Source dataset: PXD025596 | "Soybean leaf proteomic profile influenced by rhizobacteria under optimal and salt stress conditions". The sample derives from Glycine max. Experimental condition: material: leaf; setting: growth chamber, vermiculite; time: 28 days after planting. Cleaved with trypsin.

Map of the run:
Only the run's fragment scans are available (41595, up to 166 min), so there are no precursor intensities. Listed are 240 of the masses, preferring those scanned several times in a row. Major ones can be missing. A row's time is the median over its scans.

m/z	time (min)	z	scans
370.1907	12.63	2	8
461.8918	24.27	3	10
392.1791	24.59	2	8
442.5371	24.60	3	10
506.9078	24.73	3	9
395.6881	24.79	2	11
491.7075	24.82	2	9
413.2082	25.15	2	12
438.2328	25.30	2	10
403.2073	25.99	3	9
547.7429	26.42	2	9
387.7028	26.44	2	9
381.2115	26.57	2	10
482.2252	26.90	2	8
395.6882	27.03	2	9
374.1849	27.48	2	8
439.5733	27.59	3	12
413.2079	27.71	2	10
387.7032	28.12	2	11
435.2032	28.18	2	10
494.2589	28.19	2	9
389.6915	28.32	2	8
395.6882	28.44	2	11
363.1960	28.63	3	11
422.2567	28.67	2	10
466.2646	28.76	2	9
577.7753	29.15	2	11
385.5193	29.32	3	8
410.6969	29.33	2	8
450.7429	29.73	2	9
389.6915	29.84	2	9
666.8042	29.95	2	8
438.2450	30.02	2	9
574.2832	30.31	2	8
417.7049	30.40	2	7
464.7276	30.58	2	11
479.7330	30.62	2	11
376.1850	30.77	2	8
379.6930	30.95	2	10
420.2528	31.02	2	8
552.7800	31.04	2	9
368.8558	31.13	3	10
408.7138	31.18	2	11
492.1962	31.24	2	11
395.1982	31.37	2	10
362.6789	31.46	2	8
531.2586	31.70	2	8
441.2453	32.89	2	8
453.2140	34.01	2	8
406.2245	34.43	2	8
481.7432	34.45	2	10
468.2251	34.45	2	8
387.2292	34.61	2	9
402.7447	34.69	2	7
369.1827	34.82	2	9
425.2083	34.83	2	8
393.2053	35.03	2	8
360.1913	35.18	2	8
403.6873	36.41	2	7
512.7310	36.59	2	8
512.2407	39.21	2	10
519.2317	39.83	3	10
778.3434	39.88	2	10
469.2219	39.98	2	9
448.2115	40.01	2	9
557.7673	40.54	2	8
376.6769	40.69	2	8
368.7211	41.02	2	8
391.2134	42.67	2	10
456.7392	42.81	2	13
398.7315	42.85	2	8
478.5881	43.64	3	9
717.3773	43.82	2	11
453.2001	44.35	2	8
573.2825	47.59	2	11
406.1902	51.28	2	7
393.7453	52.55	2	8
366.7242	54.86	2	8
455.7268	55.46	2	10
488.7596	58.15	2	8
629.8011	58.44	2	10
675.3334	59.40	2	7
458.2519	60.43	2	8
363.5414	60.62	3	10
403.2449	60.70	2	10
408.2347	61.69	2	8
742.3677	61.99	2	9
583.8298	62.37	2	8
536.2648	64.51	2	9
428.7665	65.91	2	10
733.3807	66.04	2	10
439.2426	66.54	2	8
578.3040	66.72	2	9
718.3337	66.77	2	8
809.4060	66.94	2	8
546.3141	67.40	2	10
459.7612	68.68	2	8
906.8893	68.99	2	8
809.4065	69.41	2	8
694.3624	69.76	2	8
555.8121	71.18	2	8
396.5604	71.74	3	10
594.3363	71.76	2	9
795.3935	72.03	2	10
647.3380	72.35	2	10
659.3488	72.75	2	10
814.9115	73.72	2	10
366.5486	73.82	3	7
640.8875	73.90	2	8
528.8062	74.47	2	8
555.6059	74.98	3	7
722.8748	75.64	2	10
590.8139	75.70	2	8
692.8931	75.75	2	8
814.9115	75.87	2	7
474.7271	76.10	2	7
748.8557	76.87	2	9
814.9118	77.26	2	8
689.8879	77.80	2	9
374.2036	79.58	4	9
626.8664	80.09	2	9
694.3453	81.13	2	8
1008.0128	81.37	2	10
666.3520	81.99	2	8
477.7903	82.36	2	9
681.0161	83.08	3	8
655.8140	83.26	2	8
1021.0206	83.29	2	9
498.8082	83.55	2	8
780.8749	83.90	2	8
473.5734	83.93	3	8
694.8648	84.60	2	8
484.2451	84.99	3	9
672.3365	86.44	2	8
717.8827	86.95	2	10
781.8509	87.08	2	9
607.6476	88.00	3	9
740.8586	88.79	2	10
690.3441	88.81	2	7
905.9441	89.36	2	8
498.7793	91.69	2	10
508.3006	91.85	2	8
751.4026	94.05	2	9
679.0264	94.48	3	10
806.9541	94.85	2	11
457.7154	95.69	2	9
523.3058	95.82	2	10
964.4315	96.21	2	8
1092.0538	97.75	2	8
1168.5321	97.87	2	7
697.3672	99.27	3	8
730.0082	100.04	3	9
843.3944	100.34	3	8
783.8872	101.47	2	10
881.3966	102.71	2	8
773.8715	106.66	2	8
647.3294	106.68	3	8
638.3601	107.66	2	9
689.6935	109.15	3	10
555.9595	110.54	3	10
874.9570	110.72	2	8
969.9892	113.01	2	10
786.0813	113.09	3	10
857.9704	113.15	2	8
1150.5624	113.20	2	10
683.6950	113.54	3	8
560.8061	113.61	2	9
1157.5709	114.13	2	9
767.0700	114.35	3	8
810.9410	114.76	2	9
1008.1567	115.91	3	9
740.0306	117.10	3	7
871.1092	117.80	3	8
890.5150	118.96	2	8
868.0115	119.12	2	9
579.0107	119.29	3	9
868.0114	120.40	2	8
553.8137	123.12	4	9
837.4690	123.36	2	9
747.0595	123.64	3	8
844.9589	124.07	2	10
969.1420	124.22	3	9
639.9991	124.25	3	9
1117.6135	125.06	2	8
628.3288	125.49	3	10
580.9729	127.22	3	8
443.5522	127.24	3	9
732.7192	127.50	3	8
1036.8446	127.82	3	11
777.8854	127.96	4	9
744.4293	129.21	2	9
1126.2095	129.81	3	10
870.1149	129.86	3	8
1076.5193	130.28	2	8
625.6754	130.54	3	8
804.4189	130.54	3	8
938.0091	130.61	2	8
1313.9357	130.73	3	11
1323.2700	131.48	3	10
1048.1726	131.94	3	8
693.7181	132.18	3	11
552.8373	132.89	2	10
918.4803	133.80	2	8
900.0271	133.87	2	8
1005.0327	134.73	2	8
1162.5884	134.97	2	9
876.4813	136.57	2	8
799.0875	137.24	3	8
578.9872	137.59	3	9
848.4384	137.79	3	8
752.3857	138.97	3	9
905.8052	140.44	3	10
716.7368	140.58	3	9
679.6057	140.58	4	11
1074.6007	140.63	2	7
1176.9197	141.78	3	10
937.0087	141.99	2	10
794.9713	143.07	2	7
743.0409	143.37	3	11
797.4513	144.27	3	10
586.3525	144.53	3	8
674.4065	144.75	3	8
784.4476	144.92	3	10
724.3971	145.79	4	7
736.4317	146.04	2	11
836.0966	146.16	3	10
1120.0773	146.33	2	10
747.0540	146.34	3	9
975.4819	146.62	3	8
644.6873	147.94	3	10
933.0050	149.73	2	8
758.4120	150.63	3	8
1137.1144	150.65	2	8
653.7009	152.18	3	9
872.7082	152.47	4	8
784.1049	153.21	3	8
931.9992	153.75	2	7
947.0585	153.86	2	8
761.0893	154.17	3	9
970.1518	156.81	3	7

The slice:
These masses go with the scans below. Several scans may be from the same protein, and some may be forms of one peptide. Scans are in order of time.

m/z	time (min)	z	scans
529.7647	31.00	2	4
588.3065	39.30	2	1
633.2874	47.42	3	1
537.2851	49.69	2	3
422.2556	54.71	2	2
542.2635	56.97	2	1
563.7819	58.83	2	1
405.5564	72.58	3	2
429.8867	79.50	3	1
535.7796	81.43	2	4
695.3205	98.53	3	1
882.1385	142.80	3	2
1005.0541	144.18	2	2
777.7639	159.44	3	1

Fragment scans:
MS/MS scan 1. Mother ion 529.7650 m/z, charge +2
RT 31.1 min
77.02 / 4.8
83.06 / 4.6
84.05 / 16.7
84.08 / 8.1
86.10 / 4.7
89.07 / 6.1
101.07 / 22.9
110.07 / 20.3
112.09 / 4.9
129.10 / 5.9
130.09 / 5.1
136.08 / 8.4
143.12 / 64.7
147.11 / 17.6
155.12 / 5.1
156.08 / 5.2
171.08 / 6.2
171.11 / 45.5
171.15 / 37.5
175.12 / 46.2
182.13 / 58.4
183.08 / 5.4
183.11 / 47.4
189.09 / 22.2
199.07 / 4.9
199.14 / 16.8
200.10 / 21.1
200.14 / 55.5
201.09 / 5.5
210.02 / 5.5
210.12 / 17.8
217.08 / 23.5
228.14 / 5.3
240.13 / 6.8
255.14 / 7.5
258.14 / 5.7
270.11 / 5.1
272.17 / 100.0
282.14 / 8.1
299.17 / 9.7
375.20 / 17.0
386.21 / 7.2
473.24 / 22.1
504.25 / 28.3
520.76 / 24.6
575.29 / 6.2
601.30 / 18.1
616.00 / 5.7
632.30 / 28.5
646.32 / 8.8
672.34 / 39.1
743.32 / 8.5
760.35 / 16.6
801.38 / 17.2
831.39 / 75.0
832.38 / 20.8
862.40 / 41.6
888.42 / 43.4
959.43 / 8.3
Best candidate: VASEAQSGGPR (99%)
Protein: REF/SRPP-like protein (LOC100816931, I1MYF4)
Peak identities: y2 at 272.17, a2 at 143.12, y1 at 175.12, b2 at 171.11, y9 at 888.42, y7 at 672.34, precursor-H2O^2+ at 520.76, immonium Q at 101.07, y5 at 473.24, y6 at 601.30, y8 at 801.38, immonium E-H2O at 84.05, y2-NH3 at 255.14, y4 at 386.21, b3-H2O at 240.13, b3 at 258.14, immonium R-NH3 at 112.09
Probably co-isolated: QVAQQEAER [z=2] - b2 at 228.14, b3 at 299.17, y3 at 375.20, y5 at 632.30, y6 at 760.35, y7 at 831.39

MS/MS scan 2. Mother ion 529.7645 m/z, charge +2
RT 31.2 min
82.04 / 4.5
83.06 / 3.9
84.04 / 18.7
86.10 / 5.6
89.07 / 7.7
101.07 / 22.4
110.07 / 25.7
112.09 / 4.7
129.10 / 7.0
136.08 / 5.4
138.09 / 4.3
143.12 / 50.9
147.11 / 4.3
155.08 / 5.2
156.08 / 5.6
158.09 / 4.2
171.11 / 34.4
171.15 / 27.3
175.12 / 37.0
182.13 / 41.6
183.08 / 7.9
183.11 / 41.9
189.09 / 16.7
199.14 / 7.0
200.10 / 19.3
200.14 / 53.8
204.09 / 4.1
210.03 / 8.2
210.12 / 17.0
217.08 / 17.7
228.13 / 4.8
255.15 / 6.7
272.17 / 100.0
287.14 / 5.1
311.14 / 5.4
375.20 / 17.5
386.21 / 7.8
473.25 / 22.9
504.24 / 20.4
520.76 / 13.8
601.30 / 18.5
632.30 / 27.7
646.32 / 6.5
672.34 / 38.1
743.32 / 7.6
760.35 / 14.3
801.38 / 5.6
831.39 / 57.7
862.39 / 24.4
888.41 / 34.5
Same precursor as scan 1 and at about the same time. Recurring here: scan 1's y1, y2, y4, y5, y6, y7, y8 and y9.
Best candidate: VASEAQSGGPR (99%)
Protein: REF/SRPP-like protein (LOC100816931, I1MYF4)
Peak identities: y2 at 272.17, a2 at 143.12, y7 at 672.34, y1 at 175.12, y9 at 888.41, b2 at 171.11, y5 at 473.25, immonium Q at 101.07, immonium E-H2O at 84.04, y6 at 601.30, precursor-H2O^2+ at 520.76, y4 at 386.21, y2-NH3 at 255.15, y8 at 801.38, internal AQS at 287.14, immonium R-NH3 at 112.09, y1-NH3 at 158.09
Probably co-isolated: QVAQQEAER [z=2] - b2 at 228.13, y3 at 375.20, y4 at 504.24, y5 at 632.30, y6 at 760.35, y7 at 831.39

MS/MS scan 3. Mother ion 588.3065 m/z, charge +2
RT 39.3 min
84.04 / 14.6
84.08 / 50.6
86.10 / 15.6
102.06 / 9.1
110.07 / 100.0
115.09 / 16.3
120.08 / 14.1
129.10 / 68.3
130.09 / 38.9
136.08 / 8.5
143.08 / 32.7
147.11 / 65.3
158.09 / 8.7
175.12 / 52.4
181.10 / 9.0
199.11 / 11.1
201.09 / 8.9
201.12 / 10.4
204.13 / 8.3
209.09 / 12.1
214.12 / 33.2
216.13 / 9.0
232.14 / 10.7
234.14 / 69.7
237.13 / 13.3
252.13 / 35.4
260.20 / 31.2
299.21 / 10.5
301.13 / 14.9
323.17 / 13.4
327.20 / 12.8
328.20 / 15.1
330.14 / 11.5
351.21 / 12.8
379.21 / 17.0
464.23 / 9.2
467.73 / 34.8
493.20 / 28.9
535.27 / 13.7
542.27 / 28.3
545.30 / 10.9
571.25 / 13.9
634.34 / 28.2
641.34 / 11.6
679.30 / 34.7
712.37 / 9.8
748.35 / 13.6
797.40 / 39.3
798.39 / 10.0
Best candidate: AAVHYVATESK (99%)
Protein: REF/SRPP-like protein (LOC100816931, I1MYF4)
Peak identities: immonium H at 110.07, y2 at 234.14, y1-H2O at 129.10, y1 at 147.11, immonium K-NH3 at 84.08, y7 at 797.40, y1-NH3 at 130.09, y8^2+ at 467.73, b2 at 143.08, b5 at 542.27, y6 at 634.34, b4 at 379.21, a2 at 115.09, internal HY at 301.13, immonium E-H2O at 84.04, y5 at 535.27, internal VH at 237.13, a4 at 351.21, b6 at 641.34, b7 at 712.37, y4 at 464.23, immonium E at 102.06, y2-H2O at 216.13, immonium Y at 136.08

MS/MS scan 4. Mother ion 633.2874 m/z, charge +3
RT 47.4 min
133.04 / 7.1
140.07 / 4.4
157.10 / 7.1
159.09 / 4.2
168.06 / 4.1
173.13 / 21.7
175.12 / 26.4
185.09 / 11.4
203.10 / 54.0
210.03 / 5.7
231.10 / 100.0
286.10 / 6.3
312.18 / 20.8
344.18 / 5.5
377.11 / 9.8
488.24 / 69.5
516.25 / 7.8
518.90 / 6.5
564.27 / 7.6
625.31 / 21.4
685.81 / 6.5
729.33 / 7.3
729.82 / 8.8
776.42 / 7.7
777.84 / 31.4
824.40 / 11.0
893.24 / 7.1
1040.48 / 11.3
Best candidate: TELPSGGESSEAQHPSER (99%)
Protein: Uncharacterized protein (LOC100778754, I1MQL3)
Peak identities: b2 at 231.10, y4 at 488.24, a2 at 203.10, y15^2+ at 777.84, y1 at 175.12, y5 at 625.31, internal PS at 185.09, y9 at 1040.48, y7 at 824.40, y10^2+ at 564.27, y14^2+ at 729.33, internal PS-CO at 157.10, y13^2+ at 685.81, y15^3+ at 518.90, b3 at 344.18

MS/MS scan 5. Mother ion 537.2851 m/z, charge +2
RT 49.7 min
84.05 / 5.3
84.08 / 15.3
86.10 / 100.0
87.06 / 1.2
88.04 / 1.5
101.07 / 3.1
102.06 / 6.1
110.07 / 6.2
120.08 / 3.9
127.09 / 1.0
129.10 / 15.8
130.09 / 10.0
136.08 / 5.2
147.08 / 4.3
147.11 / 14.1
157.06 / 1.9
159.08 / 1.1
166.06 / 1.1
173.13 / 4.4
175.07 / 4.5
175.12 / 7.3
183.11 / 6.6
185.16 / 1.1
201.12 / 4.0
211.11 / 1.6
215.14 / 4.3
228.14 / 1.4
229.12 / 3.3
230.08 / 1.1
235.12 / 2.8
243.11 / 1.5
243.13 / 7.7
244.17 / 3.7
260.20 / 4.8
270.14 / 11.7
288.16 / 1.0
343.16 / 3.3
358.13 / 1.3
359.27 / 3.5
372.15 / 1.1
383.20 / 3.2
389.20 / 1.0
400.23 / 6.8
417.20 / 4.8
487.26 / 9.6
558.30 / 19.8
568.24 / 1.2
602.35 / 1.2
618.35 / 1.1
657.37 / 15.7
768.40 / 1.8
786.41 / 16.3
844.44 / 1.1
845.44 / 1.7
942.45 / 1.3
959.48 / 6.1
Best candidate: SSIEVASPQR (99%)
Protein: Plastid lipid-associated protein/fibrillin conserved domain-containing protein (LOC100810309, A0A0R0L7X0)
Peak identities: immonium L/I at 86.10, y5 at 558.30, y7 at 786.41, y6 at 657.37, b3-H2O at 270.14, y4 at 487.26, internal IE at 243.13, y1 at 175.12, y3 at 400.23, internal SI-H2O at 183.11, immonium E at 102.06, immonium E-H2O at 84.05, b4 at 417.20, b2 at 175.07, internal SI-CO at 173.13, a2 at 147.08, internal IE-CO at 215.14, internal SI at 201.12, internal EV at 229.12, y3-NH3 at 383.20, immonium Q at 101.07, b2-H2O at 157.06, y7-H2O at 768.40, internal EV-H2O at 211.11, internal AS at 159.08, b3 at 288.16, a4 at 389.20

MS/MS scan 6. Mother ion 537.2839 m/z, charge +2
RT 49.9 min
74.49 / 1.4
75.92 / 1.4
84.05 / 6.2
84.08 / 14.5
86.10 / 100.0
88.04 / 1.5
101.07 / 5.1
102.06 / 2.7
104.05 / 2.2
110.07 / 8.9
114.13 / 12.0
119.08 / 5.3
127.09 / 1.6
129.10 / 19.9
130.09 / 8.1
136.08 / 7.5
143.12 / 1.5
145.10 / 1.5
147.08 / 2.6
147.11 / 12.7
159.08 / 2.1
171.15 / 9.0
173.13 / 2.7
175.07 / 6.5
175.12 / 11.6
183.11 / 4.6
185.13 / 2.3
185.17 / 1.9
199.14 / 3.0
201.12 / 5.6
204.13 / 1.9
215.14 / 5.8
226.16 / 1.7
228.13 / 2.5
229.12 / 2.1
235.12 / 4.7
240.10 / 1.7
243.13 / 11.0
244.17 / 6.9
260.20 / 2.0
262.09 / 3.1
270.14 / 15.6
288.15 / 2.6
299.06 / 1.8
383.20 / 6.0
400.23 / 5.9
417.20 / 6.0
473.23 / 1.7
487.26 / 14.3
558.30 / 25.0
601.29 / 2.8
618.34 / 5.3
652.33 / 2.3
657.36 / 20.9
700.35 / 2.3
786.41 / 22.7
The same precursor as scan 5 and at about the same time. The peaks in common include that scan's b3, b4, y1, y3, y4, y5, y6 and y7.
Best candidate: SSIEVASPQR (99%)
Protein: Plastid lipid-associated protein/fibrillin conserved domain-containing protein (LOC100810309, A0A0R0L7X0)
Peak identities: immonium L/I at 86.10, y5 at 558.30, y7 at 786.41, y6 at 657.36, b3-H2O at 270.14, y4 at 487.26, y1 at 175.12, internal IE at 243.13, b2 at 175.07, immonium E-H2O at 84.05, b4 at 417.20, y3-NH3 at 383.20, y3 at 400.23, internal IE-CO at 215.14, internal SI at 201.12, immonium Q at 101.07, internal SI-H2O at 183.11, immonium E at 102.06, internal SI-CO at 173.13, a2 at 147.08, b3 at 288.15, internal AS at 159.08, internal EV at 229.12

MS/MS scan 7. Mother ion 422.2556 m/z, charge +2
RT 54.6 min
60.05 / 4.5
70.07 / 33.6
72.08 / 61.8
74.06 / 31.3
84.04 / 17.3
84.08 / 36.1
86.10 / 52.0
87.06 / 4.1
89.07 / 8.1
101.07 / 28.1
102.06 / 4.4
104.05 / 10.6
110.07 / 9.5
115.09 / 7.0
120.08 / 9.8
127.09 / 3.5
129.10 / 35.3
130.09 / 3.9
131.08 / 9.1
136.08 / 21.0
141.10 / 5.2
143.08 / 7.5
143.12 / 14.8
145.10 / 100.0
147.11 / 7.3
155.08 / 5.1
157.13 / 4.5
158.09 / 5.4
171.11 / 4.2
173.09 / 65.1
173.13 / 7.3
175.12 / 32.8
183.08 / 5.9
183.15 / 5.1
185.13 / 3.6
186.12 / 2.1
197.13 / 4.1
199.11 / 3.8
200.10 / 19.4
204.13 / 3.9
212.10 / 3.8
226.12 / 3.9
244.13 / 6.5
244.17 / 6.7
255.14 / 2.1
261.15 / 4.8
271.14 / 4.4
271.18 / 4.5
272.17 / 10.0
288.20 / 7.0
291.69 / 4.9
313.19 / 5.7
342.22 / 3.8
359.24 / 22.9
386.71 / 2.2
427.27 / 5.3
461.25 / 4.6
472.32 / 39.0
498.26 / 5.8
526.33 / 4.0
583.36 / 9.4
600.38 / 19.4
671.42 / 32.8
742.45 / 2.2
Best candidate: TAAQIALR (99%)
Protein: NADP-dependent oxidoreductase domain-containing protein (C6T8M8)
Peak identities: a2 at 145.10, b2 at 173.09, immonium L/I at 86.10, y4 at 472.32, y1 at 175.12, y6 at 671.42, a1 at 74.06, immonium Q at 101.07, y3 at 359.24, internal AQ at 200.10, y5 at 600.38, immonium Q-NH3 at 84.04, y5-NH3 at 583.36, internal AA at 143.08, internal AA-CO at 115.09, y2 at 288.20, b3 at 244.13, internal AQI at 313.19, y1-NH3 at 158.09, b2-H2O at 155.08, y2-NH3 at 271.18, internal IA-CO at 157.13, internal AAQ at 271.14, b3-H2O at 226.12, y3-NH3 at 342.22, internal IA at 185.13, y7 at 742.45

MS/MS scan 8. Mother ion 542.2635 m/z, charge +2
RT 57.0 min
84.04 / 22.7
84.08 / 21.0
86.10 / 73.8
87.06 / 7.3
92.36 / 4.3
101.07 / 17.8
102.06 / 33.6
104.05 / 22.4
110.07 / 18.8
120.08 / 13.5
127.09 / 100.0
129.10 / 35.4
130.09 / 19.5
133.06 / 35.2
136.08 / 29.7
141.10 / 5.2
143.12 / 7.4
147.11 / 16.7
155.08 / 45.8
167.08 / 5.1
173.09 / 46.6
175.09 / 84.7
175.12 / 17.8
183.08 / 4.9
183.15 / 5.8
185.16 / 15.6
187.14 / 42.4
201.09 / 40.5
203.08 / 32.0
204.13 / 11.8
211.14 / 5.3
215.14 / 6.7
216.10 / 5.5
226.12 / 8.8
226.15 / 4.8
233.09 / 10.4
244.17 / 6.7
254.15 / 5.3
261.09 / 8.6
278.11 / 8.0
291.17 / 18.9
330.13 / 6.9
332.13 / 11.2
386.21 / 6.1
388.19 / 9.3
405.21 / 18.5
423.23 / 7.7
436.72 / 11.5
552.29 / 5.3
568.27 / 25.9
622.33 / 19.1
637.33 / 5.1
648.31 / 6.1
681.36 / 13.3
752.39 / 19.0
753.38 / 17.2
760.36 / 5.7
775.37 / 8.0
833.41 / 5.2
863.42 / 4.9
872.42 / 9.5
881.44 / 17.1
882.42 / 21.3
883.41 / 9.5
Best candidate: AMEALYNSGK (90%)
Protein: NADP-dependent oxidoreductase domain-containing protein (C6T8M8)
Peak identities: a2 at 175.09, immonium L/I at 86.10, y1-H2O at 129.10, immonium E at 102.06, b2 at 203.08, immonium Y at 136.08, y5 at 568.27, immonium E-H2O at 84.04, immonium M at 104.05, immonium K-NH3 at 84.08, y1-NH3 at 130.09, y7 at 752.39, y3 at 291.17, y4 at 405.21, y8 at 881.44, y1 at 147.11, y6 at 681.36, y2 at 204.13, b3 at 332.13, y4-NH3 at 388.19, immonium N at 87.06, y8-H2O at 863.42
Probably co-isolated: AEEMAQTFR [z=2] - y1 at 175.12, b2 at 201.09, b3 at 330.13, y3 at 423.23, y5 at 622.33, y6 at 753.38

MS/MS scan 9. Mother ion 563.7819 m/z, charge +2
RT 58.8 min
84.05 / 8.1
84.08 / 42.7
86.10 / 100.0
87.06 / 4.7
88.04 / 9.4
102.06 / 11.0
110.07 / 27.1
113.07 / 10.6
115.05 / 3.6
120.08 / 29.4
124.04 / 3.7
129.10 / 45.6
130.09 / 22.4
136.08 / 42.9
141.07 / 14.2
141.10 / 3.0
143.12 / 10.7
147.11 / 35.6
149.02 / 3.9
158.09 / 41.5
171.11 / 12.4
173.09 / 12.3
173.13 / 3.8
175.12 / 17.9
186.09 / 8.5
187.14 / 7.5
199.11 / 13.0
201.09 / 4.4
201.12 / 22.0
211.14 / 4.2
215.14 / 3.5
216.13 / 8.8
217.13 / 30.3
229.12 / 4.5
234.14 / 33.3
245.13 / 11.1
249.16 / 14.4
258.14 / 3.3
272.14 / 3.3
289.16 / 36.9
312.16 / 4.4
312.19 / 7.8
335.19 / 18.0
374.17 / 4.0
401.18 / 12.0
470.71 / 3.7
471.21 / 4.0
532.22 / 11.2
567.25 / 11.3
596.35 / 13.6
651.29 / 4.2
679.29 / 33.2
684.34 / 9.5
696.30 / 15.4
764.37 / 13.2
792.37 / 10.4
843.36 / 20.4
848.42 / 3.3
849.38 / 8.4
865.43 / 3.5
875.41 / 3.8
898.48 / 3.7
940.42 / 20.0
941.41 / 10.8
Best candidate: REDMFITSK (90%)
Protein: NADP-dependent oxidoreductase domain-containing protein (C6T8M8)
Peak identities: immonium L/I at 86.10, y1-H2O at 129.10, immonium K-NH3 at 84.08, y1 at 147.11, y2 at 234.14, b5 at 679.29, immonium F at 120.08, y1-NH3 at 130.09, y3 at 335.19, b3 at 401.18, b4 at 532.22, immonium E at 102.06, b6 at 792.37, immonium D at 88.04, y2-H2O at 216.13, immonium E-H2O at 84.05, b7-H2O at 875.41

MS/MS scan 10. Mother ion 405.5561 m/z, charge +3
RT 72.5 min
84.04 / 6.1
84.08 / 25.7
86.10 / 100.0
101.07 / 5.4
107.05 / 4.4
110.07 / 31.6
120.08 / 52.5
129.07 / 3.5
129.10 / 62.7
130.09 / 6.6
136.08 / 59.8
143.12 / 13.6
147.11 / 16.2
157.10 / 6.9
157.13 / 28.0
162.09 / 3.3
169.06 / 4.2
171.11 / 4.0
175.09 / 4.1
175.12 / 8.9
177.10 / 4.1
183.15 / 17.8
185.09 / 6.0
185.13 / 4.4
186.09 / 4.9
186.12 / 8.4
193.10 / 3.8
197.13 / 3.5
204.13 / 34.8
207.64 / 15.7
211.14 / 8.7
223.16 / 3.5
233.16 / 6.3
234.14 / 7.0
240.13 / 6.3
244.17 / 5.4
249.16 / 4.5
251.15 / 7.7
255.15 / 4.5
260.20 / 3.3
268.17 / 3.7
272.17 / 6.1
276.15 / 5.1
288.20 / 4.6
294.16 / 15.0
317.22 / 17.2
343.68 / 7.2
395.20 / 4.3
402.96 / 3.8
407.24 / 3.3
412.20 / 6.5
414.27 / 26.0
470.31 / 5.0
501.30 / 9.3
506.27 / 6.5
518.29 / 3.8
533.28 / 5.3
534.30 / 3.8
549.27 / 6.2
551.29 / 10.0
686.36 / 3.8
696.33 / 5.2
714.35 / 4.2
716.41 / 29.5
Best candidate: GVHLSGYSPLGK (99%)
Protein: NADP-dependent oxidoreductase domain-containing protein (C6T8M8)
Peak identities: immonium L/I at 86.10, a2 at 129.10, immonium Y at 136.08, y2 at 204.13, immonium H at 110.07, y4 at 414.27, immonium K-NH3 at 84.08, internal PL-CO at 183.15, y3 at 317.22, y1 at 147.11, y4^2+ at 207.64, b3 at 294.16, internal LG-CO at 143.12, b6 at 551.29, y5 at 501.30, internal PL at 211.14, y2-H2O at 186.12, internal HL at 251.15, b2 at 157.10, y1-NH3 at 130.09, b10^2+ at 506.27, internal SP at 185.09, b6-H2O at 533.28, internal HLSG at 395.20, b7 at 714.35, internal LG at 171.11, internal PLG at 268.17, internal HL-CO at 223.16, b4 at 407.24

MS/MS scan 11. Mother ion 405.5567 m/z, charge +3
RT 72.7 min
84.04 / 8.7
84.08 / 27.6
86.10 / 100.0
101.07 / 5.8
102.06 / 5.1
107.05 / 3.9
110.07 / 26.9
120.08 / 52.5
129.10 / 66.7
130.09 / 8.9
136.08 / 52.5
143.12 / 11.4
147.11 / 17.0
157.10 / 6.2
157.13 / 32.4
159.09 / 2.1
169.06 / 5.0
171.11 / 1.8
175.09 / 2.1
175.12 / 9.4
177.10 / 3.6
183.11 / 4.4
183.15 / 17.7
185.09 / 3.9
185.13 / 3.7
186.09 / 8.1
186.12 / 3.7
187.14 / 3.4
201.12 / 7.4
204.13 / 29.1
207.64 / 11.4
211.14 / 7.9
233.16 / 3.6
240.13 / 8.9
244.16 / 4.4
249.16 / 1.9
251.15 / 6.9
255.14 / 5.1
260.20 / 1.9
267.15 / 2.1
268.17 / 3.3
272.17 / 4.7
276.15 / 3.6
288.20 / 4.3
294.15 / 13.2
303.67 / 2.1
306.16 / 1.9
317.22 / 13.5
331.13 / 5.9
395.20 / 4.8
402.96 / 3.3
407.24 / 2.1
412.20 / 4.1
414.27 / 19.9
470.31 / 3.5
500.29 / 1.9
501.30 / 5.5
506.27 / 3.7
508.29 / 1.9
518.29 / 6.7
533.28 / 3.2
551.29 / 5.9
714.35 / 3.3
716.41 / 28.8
The same precursor as scan 10 and at about the same time. The peaks in common include that scan's b6, b7, y1, y2, y3, y4, y4^2+ and y5.
Best candidate: GVHLSGYSPLGK (99%)
Protein: NADP-dependent oxidoreductase domain-containing protein (C6T8M8)
Peak identities: immonium L/I at 86.10, a2 at 129.10, immonium Y at 136.08, y2 at 204.13, immonium K-NH3 at 84.08, immonium H at 110.07, y4 at 414.27, internal PL-CO at 183.15, y1 at 147.11, y3 at 317.22, b3 at 294.15, y4^2+ at 207.64, internal LG-CO at 143.12, y1-NH3 at 130.09, internal PL at 211.14, internal LS at 201.12, internal HL at 251.15, b2 at 157.10, b6 at 551.29, y5 at 501.30, internal HLSG at 395.20, internal LS-H2O at 183.11, internal SP at 185.09, y2-H2O at 186.12, b6^2+ at 276.15, internal PLG at 268.17, b7 at 714.35, b6-H2O at 533.28, b4 at 407.24, b6-H2O^2+ at 267.15, internal LG at 171.11

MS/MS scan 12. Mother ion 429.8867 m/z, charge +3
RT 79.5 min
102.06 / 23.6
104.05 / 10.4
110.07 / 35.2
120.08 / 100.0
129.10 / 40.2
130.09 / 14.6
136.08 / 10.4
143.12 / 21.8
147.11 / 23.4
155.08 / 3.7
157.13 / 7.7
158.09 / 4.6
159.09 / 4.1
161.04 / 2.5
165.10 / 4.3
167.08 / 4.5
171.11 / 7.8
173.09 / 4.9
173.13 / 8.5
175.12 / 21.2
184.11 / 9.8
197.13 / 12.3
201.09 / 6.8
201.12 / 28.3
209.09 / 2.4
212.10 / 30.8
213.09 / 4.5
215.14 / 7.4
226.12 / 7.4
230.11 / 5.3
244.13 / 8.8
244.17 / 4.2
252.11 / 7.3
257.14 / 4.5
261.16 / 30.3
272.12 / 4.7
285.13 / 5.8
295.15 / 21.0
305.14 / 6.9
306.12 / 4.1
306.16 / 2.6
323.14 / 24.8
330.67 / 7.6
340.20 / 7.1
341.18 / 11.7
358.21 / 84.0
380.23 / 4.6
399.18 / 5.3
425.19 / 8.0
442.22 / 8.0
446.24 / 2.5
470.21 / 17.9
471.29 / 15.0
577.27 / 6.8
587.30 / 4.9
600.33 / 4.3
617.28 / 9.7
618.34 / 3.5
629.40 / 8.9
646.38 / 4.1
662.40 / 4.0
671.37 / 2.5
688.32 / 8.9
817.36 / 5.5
Best candidate: ANHFFAELPNK (99%)
Protein: Uncharacterized protein (LOC100778754, I1MQL3)
Peak identities: immonium F at 120.08, y3 at 358.21, y1-H2O at 129.10, immonium H at 110.07, internal PN at 212.10, y2 at 261.16, b3 at 323.14, immonium E at 102.06, y1 at 147.11, a3 at 295.15, b4 at 470.21, y4 at 471.29, y1-NH3 at 130.09, y3-NH3 at 341.18, internal PN-CO at 184.11, b5 at 617.28, b6 at 688.32, y2-NH3 at 244.13, a4 at 442.22, internal NH at 252.11, y3-H2O at 340.20, b3-H2O at 305.14, internal AE at 201.09, internal HF at 285.13, b7 at 817.36, internal NHF at 399.18, internal AE-CO at 173.09, a2 at 158.09, internal HF-CO at 257.14, y5 at 600.33, b3-NH3 at 306.12, y6 at 671.37

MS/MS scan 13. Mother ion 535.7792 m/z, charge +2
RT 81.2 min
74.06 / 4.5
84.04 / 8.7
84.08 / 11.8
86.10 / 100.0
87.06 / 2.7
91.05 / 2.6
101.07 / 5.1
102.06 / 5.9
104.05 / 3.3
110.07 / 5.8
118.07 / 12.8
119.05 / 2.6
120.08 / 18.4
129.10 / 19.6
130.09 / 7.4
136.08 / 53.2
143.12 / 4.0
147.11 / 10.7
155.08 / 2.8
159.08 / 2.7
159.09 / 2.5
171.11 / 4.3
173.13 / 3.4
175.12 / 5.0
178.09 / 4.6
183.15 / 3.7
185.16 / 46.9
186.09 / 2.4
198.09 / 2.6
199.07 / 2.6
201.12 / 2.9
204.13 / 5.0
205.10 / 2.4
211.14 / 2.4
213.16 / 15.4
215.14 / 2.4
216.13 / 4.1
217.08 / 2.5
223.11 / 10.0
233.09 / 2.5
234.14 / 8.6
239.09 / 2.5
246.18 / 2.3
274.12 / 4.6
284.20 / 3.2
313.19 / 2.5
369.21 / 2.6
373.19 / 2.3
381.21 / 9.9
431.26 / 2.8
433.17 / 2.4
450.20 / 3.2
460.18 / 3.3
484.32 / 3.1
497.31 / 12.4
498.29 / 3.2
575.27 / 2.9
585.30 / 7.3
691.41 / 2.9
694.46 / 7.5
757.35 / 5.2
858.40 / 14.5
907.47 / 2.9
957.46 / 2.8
Best candidate: IVTGDGFFSK (99%)
Protein: NADP-dependent oxidoreductase domain-containing protein (C6T8M8)
Peak identities: immonium L/I at 86.10, a2 at 185.16, y1-H2O at 129.10, immonium F at 120.08, b2 at 213.16, y8 at 858.40, immonium K-NH3 at 84.08, y1 at 147.11, y3 at 381.21, y2 at 234.14, y1-NH3 at 130.09, y5 at 585.30, y7 at 757.35, immonium T at 74.06, y2-H2O at 216.13, internal VT-CO at 173.13, internal VT at 201.12, y9 at 957.46, internal TG at 159.08, internal GF at 205.10

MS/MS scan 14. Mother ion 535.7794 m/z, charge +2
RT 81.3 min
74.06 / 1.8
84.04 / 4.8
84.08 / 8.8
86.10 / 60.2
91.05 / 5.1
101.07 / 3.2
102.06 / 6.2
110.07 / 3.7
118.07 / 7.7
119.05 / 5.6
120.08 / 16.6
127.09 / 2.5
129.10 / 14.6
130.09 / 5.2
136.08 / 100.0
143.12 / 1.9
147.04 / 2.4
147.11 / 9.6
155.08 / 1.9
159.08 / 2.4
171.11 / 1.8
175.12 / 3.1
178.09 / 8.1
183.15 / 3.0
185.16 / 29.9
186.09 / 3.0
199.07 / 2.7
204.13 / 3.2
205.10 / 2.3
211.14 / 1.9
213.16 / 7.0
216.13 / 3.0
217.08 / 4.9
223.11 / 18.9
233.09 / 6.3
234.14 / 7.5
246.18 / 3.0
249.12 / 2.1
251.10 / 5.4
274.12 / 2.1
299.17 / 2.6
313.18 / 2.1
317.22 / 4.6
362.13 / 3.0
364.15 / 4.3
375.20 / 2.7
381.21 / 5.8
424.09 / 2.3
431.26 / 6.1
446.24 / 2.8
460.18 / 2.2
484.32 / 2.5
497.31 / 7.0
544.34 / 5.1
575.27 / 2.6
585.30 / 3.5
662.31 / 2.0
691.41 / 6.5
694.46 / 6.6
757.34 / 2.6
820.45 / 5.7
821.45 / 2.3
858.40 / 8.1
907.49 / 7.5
Same precursor as scan 13 and at about the same time. Recurring here: that scan's b2, y1, y2, y3, y5 and y8.
Best candidate: IVTGDGFFSK (95%)
Protein: NADP-dependent oxidoreductase domain-containing protein (C6T8M8)
Peak identities: immonium L/I at 86.10, a2 at 185.16, immonium F at 120.08, y1-H2O at 129.10, y1 at 147.11, immonium K-NH3 at 84.08, y8 at 858.40, y2 at 234.14, b2 at 213.16, y3 at 381.21, y1-NH3 at 130.09, y5 at 585.30, y2-H2O at 216.13, immonium T at 74.06
Probably co-isolated: YSEFLNAVK [z=2] - y2 at 246.18, b2 at 251.10, y3 at 317.22, y4 at 431.26, y5 at 544.34, y6 at 691.41, y7 at 820.45, y8 at 907.49

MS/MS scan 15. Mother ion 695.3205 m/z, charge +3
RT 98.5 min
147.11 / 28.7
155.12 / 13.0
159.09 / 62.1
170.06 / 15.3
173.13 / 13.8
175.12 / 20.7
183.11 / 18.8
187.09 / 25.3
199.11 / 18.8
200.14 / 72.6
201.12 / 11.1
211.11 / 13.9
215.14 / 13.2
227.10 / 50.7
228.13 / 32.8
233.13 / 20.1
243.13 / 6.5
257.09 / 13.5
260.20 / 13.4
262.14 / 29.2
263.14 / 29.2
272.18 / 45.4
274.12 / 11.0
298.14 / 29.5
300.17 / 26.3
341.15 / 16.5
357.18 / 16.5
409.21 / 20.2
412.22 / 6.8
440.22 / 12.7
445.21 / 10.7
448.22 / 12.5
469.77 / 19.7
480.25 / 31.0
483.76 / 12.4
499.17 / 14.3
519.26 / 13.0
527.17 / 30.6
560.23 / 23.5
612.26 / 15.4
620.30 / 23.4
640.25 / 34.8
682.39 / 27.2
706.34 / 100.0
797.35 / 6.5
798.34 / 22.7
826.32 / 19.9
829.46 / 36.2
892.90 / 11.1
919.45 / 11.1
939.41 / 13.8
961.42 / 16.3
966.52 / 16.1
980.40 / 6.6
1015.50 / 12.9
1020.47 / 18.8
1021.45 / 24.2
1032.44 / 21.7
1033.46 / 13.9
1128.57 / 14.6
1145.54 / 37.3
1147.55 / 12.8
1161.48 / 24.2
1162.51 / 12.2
Best candidate: LWC(cam)NDHLPENVPEAFDK (99%)
Protein: NADP-dependent oxidoreductase domain-containing protein (C6T8M8)
Peak identities: y6 at 706.34, immonium W at 159.09, a2 at 272.18, y10 at 1145.54, y4 at 480.25, internal C(cam)NDH at 527.17, internal PEA at 298.14, y2 at 262.14, y1 at 147.11, b2 at 300.17, internal PEAFD at 560.23, a6 at 798.34, y3 at 409.21, b6 at 826.32, internal PEN at 341.15, b7 at 939.41, internal PENV at 440.22, y15^2+ at 892.90, y8 at 919.45, internal PEAF at 445.21
Probably co-isolated: SLLRPDFHVSAQNC(cam)WVR [z=3] - y1 at 175.12, b2 at 201.12, y4 at 620.30, b6 at 682.39, b7 at 829.46, b8 at 966.52, y8 at 1020.47

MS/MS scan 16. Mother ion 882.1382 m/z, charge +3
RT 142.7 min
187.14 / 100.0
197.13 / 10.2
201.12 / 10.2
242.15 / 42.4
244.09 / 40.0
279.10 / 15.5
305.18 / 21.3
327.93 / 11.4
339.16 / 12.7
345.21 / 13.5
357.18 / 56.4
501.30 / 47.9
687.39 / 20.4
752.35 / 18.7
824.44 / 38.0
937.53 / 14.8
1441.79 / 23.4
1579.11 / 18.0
Best candidate: TLQDLQLDYLDLYLIHWPVSAK (90%)
Protein: NADP-dependent oxidoreductase domain-containing protein (C6T8M8)
Peak identities: a2 at 187.14, internal LQD at 357.18, y5 at 501.30, y5-H2O^2+ at 242.15, internal QD at 244.09, y7 at 824.44, y12 at 1441.79, y3 at 305.18, y6 at 687.39, internal DY at 279.10, y8 at 937.53, b2-H2O at 197.13, y2-NH3 at 201.12

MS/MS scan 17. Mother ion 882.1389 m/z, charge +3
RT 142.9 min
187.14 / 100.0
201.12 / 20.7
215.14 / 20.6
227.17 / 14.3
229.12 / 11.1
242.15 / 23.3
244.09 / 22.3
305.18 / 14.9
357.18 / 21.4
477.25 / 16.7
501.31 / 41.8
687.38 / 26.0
Same precursor as scan 16 and at about the same time. The peaks in common include scan 16's y3, y5 and y6.
Best candidate: TLQDLQLDYLDLYLIHWPVSAK (60%)
Protein: NADP-dependent oxidoreductase domain-containing protein (C6T8M8), if the peptide is right
Peak identities: a2 at 187.14, y5 at 501.31, y6 at 687.38, y5-H2O^2+ at 242.15, internal QD at 244.09, internal LQD at 357.18, y2-NH3 at 201.12, b2 at 215.14, y3 at 305.18, internal LI at 227.17, internal DL at 229.12

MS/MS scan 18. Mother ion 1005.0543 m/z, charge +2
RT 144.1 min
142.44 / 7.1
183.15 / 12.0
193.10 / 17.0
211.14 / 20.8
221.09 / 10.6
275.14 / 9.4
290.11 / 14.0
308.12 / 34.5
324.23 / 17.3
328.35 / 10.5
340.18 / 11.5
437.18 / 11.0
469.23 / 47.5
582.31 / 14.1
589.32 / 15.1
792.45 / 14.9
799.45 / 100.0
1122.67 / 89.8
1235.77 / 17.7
Best candidate: GYSFVGYLPLIPIEEIAK (90%)
Protein: REF/SRPP-like protein (LOC100816931, I1MYF4)
Peak identities: y7 at 799.45, y10 at 1122.67, internal PIEE at 469.23, b3 at 308.12, internal LP at 211.14, internal LPL at 324.23, a2 at 193.10, y5 at 589.32, internal PIEEI at 582.31, b3-H2O at 290.11, internal LP-CO at 183.15, internal PIE at 340.18, b4-H2O at 437.18, b2 at 221.09

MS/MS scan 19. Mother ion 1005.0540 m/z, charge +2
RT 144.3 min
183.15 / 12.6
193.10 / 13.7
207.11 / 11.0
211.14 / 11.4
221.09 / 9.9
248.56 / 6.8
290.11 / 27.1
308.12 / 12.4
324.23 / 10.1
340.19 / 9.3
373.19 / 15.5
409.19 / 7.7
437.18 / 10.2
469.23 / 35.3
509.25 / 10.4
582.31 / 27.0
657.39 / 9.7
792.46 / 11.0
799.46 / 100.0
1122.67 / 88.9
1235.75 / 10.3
Same precursor as scan 18 and at about the same time. Recurring here: that scan's b2, b3, y7 and y10.
Best candidate: GYSFVGYLPLIPIEEIAK (90%)
Protein: REF/SRPP-like protein (LOC100816931, I1MYF4)
Peak identities: y7 at 799.46, y10 at 1122.67, internal PIEE at 469.23, b3-H2O at 290.11, a2 at 193.10, internal LP-CO at 183.15, b3 at 308.12, internal LP at 211.14, y11 at 1235.75, b4-H2O at 437.18, internal LPL at 324.23, b2 at 221.09, internal PIE at 340.19

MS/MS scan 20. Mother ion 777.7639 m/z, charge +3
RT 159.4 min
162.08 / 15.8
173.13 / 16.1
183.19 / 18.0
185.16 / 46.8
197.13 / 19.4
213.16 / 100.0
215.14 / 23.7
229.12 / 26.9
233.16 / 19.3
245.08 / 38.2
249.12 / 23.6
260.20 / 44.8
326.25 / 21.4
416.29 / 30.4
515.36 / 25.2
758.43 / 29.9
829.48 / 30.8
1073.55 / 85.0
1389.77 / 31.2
Best candidate: VLLLDELTTFLDEADQVGVIK (90%)
Protein: ABC transporter domain-containing protein (LOC100813654, I1KBJ4)
Peak identities: b2 at 213.16, y10 at 1073.55, a2 at 185.16, y2 at 260.20, internal DE at 245.08, y8 at 829.48, y4 at 416.29, y7 at 758.43, internal LD at 229.12, y5 at 515.36, internal LT at 215.14, internal TF at 249.12, b3 at 326.25, internal LT-H2O at 197.13

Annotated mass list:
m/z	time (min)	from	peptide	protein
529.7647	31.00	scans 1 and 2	VASEAQSGGPR	REF/SRPP-like protein (I1MYF4)
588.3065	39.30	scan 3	AAVHYVATESK	REF/SRPP-like protein (I1MYF4)
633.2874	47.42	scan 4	TELPSGGESSEAQHPSER	Uncharacterized protein (I1MQL3)
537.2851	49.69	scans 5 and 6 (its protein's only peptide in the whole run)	SSIEVASPQR	Plastid lipid-associated protein/fibrillin conserved domain-containing protein (A0A0R0L7X0) (rests on one peptide)
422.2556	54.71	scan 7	TAAQIALR	NADP-dependent oxidoreductase domain-containing protein (C6T8M8)
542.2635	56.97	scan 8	AMEALYNSGK	NADP-dependent oxidoreductase domain-containing protein (C6T8M8)
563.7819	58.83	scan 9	REDMFITSK	NADP-dependent oxidoreductase domain-containing protein (C6T8M8)
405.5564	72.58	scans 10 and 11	GVHLSGYSPLGK	NADP-dependent oxidoreductase domain-containing protein (C6T8M8)
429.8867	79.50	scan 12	ANHFFAELPNK	Uncharacterized protein (I1MQL3)
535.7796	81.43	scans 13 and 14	IVTGDGFFSK	NADP-dependent oxidoreductase domain-containing protein (C6T8M8)
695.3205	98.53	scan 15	LWC(cam)NDHLPENVPEAFDK	NADP-dependent oxidoreductase domain-containing protein (C6T8M8)
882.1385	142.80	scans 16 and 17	TLQDLQLDYLDLYLIHWPVSAK	NADP-dependent oxidoreductase domain-containing protein (C6T8M8)
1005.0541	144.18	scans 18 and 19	GYSFVGYLPLIPIEEIAK	REF/SRPP-like protein (I1MYF4)
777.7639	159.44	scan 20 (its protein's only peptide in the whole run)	VLLLDELTTFLDEADQVGVIK	ABC transporter domain-containing protein (I1KBJ4) (rests on one peptide)

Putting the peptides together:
- Scans 1, 2, 3, 18 and 19: 3 peptides of REF/SRPP-like protein (LOC100816931, I1MYF4). These scans cover residues 129-150 and 199-216 of its 243 residues.
- Scans 4 and 12: 2 peptides of Uncharacterized protein (LOC100778754, I1MQL3). These scans cover residues 7-24 and 201-211 of its 1053 residues.
- Scans 7, 8, 9, 10, 11, 13, 14, 15 and 16: 7 peptides of NADP-dependent oxidoreductase domain-containing protein (C6T8M8). These scans cover residues 83-130, 145-154, 203-214, 237-244 and 290-299 of its 328 residues. Scan 17 may belong here too.